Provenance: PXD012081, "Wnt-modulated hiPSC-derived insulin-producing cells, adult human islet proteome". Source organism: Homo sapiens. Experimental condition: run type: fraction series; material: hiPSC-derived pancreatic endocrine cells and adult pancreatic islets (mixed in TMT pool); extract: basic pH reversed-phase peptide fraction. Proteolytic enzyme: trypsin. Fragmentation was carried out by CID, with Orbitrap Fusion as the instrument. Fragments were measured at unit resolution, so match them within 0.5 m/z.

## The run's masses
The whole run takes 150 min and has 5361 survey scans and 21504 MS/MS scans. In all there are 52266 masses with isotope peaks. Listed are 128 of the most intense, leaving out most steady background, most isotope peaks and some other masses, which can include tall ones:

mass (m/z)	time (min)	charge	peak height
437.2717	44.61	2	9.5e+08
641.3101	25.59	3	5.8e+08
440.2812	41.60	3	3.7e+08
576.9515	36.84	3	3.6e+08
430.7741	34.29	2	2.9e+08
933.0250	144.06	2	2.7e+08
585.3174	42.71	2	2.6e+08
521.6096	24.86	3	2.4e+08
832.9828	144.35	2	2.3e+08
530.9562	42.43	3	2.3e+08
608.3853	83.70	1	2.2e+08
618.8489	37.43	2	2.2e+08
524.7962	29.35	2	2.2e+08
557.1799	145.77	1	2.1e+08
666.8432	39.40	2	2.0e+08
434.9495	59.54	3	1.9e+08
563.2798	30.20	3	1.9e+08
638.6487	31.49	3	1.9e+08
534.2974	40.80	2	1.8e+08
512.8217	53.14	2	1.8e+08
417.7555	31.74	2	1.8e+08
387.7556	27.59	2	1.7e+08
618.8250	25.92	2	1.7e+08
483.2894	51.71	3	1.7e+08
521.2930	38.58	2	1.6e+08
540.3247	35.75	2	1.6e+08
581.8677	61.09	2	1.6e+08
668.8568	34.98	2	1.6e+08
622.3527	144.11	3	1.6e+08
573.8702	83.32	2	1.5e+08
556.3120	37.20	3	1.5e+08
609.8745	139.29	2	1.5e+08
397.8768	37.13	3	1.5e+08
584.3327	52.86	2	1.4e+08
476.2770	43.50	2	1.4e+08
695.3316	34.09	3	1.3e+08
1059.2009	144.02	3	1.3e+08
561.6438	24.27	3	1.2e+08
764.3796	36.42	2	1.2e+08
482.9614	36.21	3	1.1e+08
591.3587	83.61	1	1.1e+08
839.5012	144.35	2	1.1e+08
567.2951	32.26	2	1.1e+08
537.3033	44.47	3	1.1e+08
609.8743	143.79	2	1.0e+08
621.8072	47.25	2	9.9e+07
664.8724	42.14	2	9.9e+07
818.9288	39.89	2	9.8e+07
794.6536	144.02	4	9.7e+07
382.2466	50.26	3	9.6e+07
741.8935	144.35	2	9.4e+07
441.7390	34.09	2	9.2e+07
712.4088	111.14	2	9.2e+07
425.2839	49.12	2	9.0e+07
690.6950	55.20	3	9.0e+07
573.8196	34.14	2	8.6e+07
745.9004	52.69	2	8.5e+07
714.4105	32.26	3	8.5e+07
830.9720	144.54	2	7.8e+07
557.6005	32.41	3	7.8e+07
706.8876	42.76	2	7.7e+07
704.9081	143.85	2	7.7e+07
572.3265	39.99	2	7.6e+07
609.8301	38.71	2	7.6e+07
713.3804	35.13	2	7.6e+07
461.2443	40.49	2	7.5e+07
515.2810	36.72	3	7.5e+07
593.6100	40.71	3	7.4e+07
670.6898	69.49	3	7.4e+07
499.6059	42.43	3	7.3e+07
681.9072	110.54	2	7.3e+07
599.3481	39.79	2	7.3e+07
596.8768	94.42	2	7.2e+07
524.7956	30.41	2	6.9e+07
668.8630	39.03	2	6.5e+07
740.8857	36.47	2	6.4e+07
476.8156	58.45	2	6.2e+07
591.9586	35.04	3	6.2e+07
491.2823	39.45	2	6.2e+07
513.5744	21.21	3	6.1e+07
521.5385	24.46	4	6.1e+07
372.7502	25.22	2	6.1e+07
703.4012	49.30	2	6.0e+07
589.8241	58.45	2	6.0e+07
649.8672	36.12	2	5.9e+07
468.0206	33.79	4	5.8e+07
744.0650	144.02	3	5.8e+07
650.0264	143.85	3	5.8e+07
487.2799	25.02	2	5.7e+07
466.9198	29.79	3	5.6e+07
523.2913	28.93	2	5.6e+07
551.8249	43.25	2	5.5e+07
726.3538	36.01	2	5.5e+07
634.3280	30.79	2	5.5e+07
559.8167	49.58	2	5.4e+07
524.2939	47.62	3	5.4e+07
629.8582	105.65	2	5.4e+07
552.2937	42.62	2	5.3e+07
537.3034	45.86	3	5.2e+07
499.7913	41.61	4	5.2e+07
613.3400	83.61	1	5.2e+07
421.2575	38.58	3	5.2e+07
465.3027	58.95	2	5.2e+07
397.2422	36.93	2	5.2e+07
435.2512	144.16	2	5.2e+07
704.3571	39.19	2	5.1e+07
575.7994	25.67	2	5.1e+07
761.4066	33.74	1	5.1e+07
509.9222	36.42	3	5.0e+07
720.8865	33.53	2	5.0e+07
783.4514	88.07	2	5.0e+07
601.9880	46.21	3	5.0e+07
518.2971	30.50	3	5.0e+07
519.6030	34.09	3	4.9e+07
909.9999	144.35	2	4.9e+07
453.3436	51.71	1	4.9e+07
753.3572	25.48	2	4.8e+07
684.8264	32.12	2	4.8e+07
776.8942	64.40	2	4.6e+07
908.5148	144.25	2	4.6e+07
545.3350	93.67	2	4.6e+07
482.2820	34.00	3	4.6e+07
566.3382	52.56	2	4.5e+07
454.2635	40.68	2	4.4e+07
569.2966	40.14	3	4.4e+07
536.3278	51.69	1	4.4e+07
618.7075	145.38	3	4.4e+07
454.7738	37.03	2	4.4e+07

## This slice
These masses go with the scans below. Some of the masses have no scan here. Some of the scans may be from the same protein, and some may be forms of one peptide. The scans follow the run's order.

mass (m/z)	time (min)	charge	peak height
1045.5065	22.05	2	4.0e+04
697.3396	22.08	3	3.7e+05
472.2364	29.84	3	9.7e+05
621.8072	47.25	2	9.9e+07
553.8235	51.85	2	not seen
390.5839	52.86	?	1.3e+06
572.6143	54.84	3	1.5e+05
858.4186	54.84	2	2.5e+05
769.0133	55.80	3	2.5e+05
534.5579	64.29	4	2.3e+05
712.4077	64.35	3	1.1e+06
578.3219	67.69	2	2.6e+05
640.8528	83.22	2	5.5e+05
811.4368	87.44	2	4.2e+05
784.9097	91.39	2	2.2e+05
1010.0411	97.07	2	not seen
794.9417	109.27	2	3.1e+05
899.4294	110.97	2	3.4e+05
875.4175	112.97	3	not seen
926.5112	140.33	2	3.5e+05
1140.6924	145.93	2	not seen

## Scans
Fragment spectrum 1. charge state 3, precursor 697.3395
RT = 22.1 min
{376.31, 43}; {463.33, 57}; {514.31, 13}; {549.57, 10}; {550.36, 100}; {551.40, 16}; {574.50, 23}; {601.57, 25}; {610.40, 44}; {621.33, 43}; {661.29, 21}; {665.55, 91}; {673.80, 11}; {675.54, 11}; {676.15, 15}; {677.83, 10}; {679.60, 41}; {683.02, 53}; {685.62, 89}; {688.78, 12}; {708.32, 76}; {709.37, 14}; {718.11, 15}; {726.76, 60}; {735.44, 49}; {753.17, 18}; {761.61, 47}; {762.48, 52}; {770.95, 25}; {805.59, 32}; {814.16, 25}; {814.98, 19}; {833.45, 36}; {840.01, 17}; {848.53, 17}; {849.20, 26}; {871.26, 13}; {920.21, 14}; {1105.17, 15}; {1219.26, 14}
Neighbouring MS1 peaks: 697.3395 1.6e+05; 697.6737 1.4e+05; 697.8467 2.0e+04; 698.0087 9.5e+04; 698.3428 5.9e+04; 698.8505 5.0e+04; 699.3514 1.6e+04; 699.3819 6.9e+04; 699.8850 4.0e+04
Annotated peaks:
y(1): 376.31
y(2): 463.33
y(3): 550.36
y(3) iso1: 551.40
b(4): 574.50
b(11)-18(2+): 601.57
b(11)(2+): 610.40
y(4): 621.33
b(5): 661.29
y(11)-18(2+): 677.83
b(12)-18(2+): 683.02
y(5): 708.32
y(5) iso1: 709.37
b(13)(2+): 735.44
b(14)(2+): 770.95
b(15)-18(2+): 805.59
b(7): 833.45
y(6): 871.26
b(8): 920.21
Peptide call: (tmt)-EGSASGDSGQNYSASSK(tmt)
Reliability: secure, 99%
Protein: Intraflagellar transport protein 88 homolog (IFT88, Q13099)

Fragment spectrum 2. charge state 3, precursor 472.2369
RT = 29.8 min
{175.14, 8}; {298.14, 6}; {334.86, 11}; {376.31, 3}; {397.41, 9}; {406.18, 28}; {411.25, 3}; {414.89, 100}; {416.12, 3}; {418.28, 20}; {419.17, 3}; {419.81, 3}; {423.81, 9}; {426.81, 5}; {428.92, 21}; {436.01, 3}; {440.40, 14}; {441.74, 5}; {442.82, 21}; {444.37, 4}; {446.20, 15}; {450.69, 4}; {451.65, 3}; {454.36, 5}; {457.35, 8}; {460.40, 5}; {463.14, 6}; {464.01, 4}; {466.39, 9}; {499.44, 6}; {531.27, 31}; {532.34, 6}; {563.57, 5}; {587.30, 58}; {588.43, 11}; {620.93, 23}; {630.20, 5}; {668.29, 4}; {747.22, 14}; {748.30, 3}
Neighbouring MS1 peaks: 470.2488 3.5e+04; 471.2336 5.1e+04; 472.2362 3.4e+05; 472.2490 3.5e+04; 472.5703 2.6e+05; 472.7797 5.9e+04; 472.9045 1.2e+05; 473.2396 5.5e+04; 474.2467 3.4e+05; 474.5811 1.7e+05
Annotated peaks:
y(1): 175.14
y(5)(2+): 334.86
y(6)-17(2+) or y(6)-18(2+): 406.18
y(6)(2+): 414.89
y(3): 418.28
y(3) iso1: 419.17
b(5)(2+): 442.82
a(2): 444.37
b(2)-18: 454.36
precursor-18(3+): 466.39
b(6)(2+): 499.44
y(4): 531.27
y(4) iso1: 532.34
b(3): 587.30
b(3) iso1: 588.43
b(8)(2+): 620.93
y(5): 668.29
b(4): 747.22
b(4) iso1: 748.30
Peptide call: (tmt)-LEDC(cam)HLQDR
Reliability: secure, 99%
Protein: Zinc finger protein Rlf (RLF, Q13129)

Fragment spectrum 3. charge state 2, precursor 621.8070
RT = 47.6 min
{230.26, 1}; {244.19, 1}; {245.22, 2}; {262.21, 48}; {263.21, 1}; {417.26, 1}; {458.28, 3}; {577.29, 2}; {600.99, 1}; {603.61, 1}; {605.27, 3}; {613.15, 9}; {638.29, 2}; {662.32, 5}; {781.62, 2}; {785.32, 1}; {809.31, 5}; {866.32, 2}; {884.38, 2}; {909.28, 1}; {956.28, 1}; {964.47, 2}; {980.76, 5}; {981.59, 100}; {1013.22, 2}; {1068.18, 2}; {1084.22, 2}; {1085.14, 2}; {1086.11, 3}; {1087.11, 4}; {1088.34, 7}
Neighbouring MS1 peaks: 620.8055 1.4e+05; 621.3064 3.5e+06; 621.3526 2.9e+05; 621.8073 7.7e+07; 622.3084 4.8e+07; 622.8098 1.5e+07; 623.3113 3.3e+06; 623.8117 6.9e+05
Annotated peaks:
y(2)-17: 245.22
y(2): 262.21
b(3): 458.28
a(4): 577.29
b(4): 605.27
b(5): 662.32
b(6): 809.31
b(7): 866.32
b(8)-17: 964.47
b(8): 981.59
Peptide call: (tmt)-GGNFGFGDSR
Reliability: secure, 99%
Protein: Heterogeneous nuclear ribonucleoproteins A2/B1 (HNRNPA2B1, P22626)

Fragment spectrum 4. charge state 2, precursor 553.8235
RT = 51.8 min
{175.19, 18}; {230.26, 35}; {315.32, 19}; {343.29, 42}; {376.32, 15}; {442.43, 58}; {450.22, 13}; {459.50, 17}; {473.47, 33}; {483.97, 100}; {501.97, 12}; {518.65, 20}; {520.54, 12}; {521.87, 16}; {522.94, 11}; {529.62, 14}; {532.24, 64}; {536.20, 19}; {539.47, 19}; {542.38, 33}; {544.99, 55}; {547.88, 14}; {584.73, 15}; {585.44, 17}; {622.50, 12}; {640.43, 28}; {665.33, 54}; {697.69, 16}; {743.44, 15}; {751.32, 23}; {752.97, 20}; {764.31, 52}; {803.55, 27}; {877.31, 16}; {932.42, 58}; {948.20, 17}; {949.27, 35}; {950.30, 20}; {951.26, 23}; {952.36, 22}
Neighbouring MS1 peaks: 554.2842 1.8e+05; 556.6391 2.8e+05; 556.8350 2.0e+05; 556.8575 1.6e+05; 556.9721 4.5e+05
Annotated peaks:
y(1): 175.19
a(1): 315.32
b(1): 343.29
b(2): 442.43
y(3)-17: 450.22
b(3): 539.47
precursor-18(2+): 544.99
b(4)-18: 622.50
b(4): 640.43
y(5): 665.33
y(6): 764.31
b(5): 803.55
b(6): 932.42
Peptide call: (tmt)-IVPTYER
Reliability: secure, 99%
Protein: Stomatin-like protein 1 (STOML1, Q9UBI4)

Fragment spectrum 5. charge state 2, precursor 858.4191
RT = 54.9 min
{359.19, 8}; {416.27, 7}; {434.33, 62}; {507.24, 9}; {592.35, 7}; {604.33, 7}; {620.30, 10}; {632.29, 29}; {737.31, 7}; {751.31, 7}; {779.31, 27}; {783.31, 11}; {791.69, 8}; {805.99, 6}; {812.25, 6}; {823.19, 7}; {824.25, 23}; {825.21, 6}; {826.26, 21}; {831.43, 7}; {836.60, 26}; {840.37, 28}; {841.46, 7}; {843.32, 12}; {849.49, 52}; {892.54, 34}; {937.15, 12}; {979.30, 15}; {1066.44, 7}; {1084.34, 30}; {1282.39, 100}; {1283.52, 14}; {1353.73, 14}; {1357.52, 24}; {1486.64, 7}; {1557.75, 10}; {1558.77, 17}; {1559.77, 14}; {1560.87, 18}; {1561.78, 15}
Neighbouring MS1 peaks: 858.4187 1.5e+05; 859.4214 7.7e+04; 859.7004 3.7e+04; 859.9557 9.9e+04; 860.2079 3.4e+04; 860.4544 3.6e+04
Annotated peaks:
b(1): 359.19
y(4): 434.33
a(4): 604.33
b(4): 632.29
y(7): 737.31
a(5): 751.31
b(5): 779.31
y(8): 824.25
y(8) iso1: 825.21
precursor-18(2+): 849.49
b(6): 892.54
y(9): 937.15
b(7): 979.30
y(10): 1084.34
b(10): 1282.39
b(10) iso1: 1283.52
b(11): 1353.73
y(13): 1357.52
Peptide call: (tmt)-EGSEFLSSTDASTR
Reliability: secure, 99%
Protein: WD repeat-containing protein 25 (WDR25, Q64LD2)

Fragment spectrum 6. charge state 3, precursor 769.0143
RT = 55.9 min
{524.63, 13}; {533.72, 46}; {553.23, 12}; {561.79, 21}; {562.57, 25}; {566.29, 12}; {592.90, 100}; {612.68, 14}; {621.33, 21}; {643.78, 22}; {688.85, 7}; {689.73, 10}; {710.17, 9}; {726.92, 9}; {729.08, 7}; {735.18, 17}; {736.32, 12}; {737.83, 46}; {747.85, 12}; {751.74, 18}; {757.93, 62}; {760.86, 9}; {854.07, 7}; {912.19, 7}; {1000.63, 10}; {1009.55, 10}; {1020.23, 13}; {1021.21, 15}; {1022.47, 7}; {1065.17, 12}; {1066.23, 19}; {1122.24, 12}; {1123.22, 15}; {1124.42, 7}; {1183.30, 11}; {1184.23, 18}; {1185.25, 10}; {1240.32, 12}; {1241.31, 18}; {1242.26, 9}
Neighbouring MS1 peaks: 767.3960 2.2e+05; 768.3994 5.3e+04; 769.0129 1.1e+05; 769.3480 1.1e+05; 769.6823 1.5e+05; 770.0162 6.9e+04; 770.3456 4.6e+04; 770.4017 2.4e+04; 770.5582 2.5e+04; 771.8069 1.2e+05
Annotated peaks:
y(13)(2+): 533.72
y(14)(2+): 561.79
b(13)-18(2+): 688.85
y(8): 710.17
y(17)(2+): 729.08
b(5): 735.18
b(15)-18(2+): 760.86
y(10): 854.07
b(9): 1020.23
y(13): 1065.17
b(23)(2+): 1066.23
y(14): 1122.24
b(10): 1183.30
b(11): 1240.32
Peptide call: (tmt)-MGGPYGGGNYGPGGSGGSGGYGGR
Reliability: favoured, 80%
Protein: Heterogeneous nuclear ribonucleoproteins A2/B1 (HNRNPA2B1, P22626), if the peptide is right

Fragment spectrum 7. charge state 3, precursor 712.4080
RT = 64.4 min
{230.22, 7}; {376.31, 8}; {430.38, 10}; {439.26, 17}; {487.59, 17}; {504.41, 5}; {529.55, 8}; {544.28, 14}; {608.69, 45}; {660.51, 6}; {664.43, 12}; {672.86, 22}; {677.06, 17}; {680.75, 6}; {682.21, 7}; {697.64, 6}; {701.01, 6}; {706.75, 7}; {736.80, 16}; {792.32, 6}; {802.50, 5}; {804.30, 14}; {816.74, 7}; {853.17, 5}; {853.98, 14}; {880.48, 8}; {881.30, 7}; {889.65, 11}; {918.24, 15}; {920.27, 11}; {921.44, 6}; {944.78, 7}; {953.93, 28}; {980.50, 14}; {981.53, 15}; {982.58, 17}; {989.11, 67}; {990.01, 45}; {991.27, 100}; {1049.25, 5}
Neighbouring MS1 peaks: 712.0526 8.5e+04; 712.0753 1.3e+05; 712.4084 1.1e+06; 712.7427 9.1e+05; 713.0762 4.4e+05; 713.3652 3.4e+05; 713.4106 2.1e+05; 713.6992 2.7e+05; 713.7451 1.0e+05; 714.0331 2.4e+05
Annotated peaks:
y(1): 376.31
b(2): 430.38
b(5)(2+): 487.59
y(2): 504.41
b(3): 529.55
b(6)(2+): 544.28
b(7)(2+): 608.69
y(3): 664.43
b(8)(2+): 672.86
precursor-18(3+): 706.75
b(9)(2+): 736.80
y(4): 792.32
y(9)(2+): 804.30
b(10)(2+): 816.74
y(10)(2+): 853.98
b(11)(2+): 880.48
y(11)(2+): 918.24
y(5): 920.27
y(5) iso1: 921.44
Peptide call: (tmt)-AEVSK(tmt)LEQQC(cam)QK(tmt)
Reliability: secure, 99%
Protein: Nuclear mitotic apparatus protein 1 (NUMA1, Q14980)

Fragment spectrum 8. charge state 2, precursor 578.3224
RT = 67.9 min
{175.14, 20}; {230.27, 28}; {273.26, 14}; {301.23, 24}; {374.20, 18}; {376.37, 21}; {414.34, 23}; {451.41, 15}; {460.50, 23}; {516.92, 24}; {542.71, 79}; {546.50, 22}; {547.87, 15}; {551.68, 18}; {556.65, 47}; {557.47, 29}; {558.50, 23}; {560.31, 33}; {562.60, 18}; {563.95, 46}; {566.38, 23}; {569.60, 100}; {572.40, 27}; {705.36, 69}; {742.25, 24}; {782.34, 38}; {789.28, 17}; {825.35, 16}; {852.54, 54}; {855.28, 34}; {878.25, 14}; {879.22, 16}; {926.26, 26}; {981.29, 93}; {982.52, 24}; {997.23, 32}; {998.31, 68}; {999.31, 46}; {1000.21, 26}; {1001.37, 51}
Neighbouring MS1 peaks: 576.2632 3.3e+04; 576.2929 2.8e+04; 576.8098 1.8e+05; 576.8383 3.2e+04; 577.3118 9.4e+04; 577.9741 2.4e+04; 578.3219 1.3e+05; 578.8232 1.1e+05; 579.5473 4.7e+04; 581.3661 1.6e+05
Annotated peaks:
y(1): 175.14
a(1): 273.26
b(1): 301.23
b(2): 414.34
y(3): 451.41
precursor-18(2+): 569.60
b(4): 705.36
y(5): 742.25
b(5): 852.54
y(6): 855.28
b(6): 981.29
Peptide call: (tmt)-AIQYFER
Reliability: secure, 99%
Protein: Intraflagellar transport protein 88 homolog (IFT88, Q13099)

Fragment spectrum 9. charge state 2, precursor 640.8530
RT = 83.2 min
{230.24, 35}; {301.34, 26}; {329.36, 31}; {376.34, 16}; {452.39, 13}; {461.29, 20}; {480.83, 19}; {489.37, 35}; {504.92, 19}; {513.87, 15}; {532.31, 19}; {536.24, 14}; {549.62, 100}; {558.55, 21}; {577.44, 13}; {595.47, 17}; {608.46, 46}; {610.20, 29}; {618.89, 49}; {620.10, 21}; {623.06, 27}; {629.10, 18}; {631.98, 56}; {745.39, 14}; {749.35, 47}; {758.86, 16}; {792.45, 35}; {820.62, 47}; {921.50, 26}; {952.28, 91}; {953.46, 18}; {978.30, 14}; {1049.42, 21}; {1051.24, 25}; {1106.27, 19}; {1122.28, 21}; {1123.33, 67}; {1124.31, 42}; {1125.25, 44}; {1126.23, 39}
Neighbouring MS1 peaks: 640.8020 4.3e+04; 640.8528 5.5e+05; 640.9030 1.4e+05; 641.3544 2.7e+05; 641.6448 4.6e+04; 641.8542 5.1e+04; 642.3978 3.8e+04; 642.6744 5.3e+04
Annotated peaks:
a(1): 301.34
b(1): 329.36
y(5) or a(2): 461.29
b(2): 489.37
y(6): 532.31
a(3): 608.46
precursor-18(2+): 631.98
b(4): 749.35
y(8): 792.45
b(5): 820.62
b(6): 921.50
y(9): 952.28
y(9) iso1: 953.46
b(7): 978.30
b(8): 1049.42
Peptide call: (tmt)-VC(cam)FLATGAGR
Reliability: secure, 99%
Protein: Centromere protein M (CENPM, Q9NSP4)

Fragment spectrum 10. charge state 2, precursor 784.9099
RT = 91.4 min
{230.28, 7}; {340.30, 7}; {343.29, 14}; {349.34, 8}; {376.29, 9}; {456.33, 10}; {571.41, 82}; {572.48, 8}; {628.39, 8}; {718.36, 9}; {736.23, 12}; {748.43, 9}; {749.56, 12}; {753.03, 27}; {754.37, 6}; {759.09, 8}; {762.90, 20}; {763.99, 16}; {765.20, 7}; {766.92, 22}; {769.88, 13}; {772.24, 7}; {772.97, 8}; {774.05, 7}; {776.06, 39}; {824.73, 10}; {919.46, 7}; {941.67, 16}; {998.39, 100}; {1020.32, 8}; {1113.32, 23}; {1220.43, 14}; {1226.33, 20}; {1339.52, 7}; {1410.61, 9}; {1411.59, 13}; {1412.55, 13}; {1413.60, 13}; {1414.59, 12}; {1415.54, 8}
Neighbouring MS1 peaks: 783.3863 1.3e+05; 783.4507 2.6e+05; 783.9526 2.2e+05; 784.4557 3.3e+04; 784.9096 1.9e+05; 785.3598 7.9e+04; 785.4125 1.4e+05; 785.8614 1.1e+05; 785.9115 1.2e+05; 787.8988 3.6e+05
Annotated peaks:
b(1): 343.29
y(3): 349.34
b(2): 456.33
b(3): 571.41
b(3) iso1: 572.48
b(4): 628.39
b(6)-18: 754.37
b(6): 772.24
precursor-18(2+): 776.06
b(7): 919.46
y(10): 998.39
b(8): 1020.32
y(11): 1113.32
b(10): 1220.43
y(12): 1226.33
Peptide call: (tmt)-LLDGGSFTAESSR
Reliability: secure, 99%
Protein: EEIG family member 2 (EEIG2, Q5T8I3)

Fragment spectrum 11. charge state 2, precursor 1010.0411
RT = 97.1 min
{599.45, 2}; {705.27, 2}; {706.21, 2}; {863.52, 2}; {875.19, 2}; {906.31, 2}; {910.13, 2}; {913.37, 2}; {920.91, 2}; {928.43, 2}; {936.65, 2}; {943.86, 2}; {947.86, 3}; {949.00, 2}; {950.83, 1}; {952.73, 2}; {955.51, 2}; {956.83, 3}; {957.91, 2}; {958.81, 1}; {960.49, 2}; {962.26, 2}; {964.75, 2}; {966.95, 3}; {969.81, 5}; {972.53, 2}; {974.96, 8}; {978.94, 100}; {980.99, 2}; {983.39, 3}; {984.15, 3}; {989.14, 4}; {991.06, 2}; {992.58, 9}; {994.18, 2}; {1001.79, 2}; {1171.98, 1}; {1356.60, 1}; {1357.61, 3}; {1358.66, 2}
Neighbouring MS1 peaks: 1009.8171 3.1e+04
Annotated peaks:
b(7)-18: 983.39
Peptide call: (tmt)-ASM(ox)QPIQIAEGTGITTR
Reliability: uncertain, 60%
Runners-up: (tmt)-QLM(ox)SELETLPRDVSR, outside chance, 10%
Different peptides fit this precursor.
Protein: Nuclear mitotic apparatus protein 1 (NUMA1, Q14980), if the peptide is right

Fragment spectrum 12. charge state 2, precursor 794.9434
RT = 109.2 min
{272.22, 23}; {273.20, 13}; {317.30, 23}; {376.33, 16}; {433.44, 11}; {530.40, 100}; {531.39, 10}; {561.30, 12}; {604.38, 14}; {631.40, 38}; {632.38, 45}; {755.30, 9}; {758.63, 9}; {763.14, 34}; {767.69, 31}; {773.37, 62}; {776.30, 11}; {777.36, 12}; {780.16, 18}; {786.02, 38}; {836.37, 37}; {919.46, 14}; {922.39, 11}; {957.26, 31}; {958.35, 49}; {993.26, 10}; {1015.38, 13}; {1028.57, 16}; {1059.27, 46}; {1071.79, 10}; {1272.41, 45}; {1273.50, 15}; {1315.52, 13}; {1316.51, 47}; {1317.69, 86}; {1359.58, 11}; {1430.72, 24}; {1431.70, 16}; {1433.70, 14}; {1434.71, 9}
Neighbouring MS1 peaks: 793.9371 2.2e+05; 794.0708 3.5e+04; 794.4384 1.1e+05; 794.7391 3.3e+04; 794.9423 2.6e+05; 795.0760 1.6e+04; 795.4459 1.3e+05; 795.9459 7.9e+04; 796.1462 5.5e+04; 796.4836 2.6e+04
Annotated peaks:
b(1): 317.30
y(1): 376.33
y(2): 433.44
y(3): 530.40
y(3) iso1: 531.39
b(3): 561.30
a(4): 604.38
y(4): 631.40
b(4): 632.38
b(5)-18 or y(5)-17: 777.36
precursor-18(2+): 786.02
y(6): 957.26
b(6): 958.35
y(7): 1028.57
y(9): 1272.41
y(9) iso1: 1273.50
Peptide call: (tmt)-SPFAYYTPGK(tmt)
Reliability: secure, 99%
Protein: 17-beta-hydroxysteroid dehydrogenase type 2 (HSD17B2, P37059)

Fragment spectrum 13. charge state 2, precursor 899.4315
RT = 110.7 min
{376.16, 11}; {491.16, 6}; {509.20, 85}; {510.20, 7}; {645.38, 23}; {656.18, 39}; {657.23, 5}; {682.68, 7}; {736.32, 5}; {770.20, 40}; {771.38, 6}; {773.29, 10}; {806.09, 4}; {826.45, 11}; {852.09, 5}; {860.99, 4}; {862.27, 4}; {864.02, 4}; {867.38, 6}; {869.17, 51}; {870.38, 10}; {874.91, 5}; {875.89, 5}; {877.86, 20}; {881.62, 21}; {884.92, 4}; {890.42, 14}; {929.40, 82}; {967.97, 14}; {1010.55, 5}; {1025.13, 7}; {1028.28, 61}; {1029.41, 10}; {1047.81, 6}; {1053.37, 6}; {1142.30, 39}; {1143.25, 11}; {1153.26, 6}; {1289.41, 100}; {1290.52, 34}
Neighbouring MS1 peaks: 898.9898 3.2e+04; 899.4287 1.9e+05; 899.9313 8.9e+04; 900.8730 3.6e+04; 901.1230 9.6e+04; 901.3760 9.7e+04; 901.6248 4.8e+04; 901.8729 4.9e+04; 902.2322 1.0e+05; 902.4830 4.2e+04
Annotated peaks: nothing assigned
Peptide call: unassigned

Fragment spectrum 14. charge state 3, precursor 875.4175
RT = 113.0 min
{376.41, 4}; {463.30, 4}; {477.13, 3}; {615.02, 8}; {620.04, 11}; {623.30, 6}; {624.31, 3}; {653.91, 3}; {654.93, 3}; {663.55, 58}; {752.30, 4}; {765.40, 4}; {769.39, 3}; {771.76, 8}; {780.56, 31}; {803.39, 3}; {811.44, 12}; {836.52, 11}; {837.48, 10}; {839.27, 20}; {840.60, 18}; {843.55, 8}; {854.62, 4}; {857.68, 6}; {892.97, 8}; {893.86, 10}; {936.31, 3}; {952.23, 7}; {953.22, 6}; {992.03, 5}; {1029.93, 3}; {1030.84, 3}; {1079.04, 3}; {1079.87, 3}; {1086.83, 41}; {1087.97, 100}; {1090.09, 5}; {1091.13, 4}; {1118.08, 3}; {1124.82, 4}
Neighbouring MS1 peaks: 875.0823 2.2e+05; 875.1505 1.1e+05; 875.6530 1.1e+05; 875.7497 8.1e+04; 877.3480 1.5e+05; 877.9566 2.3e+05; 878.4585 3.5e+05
Annotated peaks:
y(2): 463.30
y(3): 623.30
y(3) iso1: 624.31
y(4): 752.30
y(9)(2+): 769.39
b(10)(2+): 780.56
b(11)(2+): 836.52
y(5): 839.27
b(12)(2+): 893.86
Peptide call: QYMEEENYDK(tmt)IISEC(cam)SK(tmt)
Reliability: probable, 90%
Protein: Mitochondrial import receptor subunit TOM70 (TOMM70, O94826)

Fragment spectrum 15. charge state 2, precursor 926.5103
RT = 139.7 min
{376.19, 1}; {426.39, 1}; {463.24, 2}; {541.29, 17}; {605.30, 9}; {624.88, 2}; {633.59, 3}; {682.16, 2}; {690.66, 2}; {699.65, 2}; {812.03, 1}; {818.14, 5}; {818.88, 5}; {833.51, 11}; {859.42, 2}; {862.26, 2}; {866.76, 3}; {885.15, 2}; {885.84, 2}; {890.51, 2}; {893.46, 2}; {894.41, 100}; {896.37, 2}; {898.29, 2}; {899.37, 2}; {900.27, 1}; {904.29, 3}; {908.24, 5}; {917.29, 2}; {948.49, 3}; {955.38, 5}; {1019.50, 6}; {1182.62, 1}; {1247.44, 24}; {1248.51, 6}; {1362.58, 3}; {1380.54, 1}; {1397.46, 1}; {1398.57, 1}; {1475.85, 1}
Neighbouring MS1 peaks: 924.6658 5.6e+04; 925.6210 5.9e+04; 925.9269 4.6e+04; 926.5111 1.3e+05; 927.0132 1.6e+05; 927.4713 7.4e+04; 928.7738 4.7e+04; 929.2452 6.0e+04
Annotated peaks:
y(1): 376.19
y(2): 463.24
b(3): 605.30
y(4): 633.59
y(6): 833.51
b(6): 904.29
y(7): 948.49
b(7): 1019.50
y(10): 1247.44
y(10) iso1: 1248.51
y(11): 1362.58
Peptide call: (tmt)-M(ox)LN(deam)GLEDSIGLSK(tmt)
Reliability: secure, 98%
Protein: Leucine-rich PPR motif-containing protein, mitochondrial (LRPPRC, P42704)

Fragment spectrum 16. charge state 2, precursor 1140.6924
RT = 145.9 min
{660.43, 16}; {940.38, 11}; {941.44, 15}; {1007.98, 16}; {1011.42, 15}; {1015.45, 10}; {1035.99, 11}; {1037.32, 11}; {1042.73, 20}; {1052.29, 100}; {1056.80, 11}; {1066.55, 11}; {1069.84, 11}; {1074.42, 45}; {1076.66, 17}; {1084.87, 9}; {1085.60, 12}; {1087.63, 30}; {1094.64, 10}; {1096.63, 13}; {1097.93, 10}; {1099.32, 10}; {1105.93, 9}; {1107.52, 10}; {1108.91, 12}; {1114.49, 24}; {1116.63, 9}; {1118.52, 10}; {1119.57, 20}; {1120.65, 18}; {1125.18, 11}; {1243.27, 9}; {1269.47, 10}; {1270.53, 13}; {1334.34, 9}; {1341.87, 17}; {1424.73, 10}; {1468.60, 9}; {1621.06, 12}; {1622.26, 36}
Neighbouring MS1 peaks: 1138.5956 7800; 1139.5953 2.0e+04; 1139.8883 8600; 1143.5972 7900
Annotated peaks:
b(4): 660.43
b(9): 1085.60
y(13): 1424.73
y(15): 1621.06
Peptide call: (tmt)-EMGLPVGTAAIAPIIAAVK(tmt)
Reliability: probable, 90%
Protein: Zinc phosphodiesterase ELAC protein 2 (ELAC2, Q9BQ52)

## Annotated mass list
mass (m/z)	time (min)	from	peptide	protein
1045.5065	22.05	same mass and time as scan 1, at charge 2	(tmt)-EGSASGDSGQNYSASSK(tmt)	IFT88
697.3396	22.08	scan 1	(tmt)-EGSASGDSGQNYSASSK(tmt)	IFT88
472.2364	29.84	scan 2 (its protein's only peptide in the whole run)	(tmt)-LEDC(cam)HLQDR	RLF (rests on one peptide)
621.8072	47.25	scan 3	(tmt)-GGNFGFGDSR	HNRNPA2B1
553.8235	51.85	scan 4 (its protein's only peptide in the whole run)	(tmt)-IVPTYER	STOML1 (rests on one peptide)
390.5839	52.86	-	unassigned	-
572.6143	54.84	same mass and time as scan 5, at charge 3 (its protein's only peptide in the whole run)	(tmt)-EGSEFLSSTDASTR	WDR25 (rests on one peptide)
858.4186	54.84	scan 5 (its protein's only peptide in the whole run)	(tmt)-EGSEFLSSTDASTR	WDR25 (rests on one peptide)
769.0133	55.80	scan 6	(tmt)-MGGPYGGGNYGPGGSGGSGGYGGR (uncertain)	HNRNPA2B1, if the peptide is right
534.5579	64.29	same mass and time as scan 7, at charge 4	(tmt)-AEVSK(tmt)LEQQC(cam)QK(tmt)	NUMA1
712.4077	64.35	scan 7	(tmt)-AEVSK(tmt)LEQQC(cam)QK(tmt)	NUMA1
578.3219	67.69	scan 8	(tmt)-AIQYFER	IFT88
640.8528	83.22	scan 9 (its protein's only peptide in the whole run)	(tmt)-VC(cam)FLATGAGR	CENPM (rests on one peptide)
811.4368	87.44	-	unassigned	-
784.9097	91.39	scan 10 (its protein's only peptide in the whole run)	(tmt)-LLDGGSFTAESSR	EEIG2 (rests on one peptide)
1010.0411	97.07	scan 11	(tmt)-ASM(ox)QPIQIAEGTGITTR (uncertain)	NUMA1, if the peptide is right
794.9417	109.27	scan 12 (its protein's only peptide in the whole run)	(tmt)-SPFAYYTPGK(tmt)	HSD17B2 (rests on one peptide)
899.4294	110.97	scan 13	unassigned	-
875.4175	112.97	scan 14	QYMEEENYDK(tmt)IISEC(cam)SK(tmt)	TOMM70
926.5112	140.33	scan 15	(tmt)-M(ox)LN(deam)GLEDSIGLSK(tmt)	LRPPRC
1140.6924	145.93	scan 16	(tmt)-EMGLPVGTAAIAPIIAAVK(tmt)	ELAC2

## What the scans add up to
- Scans 1 and 8: 2 peptides of Intraflagellar transport protein 88 homolog (IFT88, Q13099). These scans cover residues 639-645 and 742-758 of its 824 residues.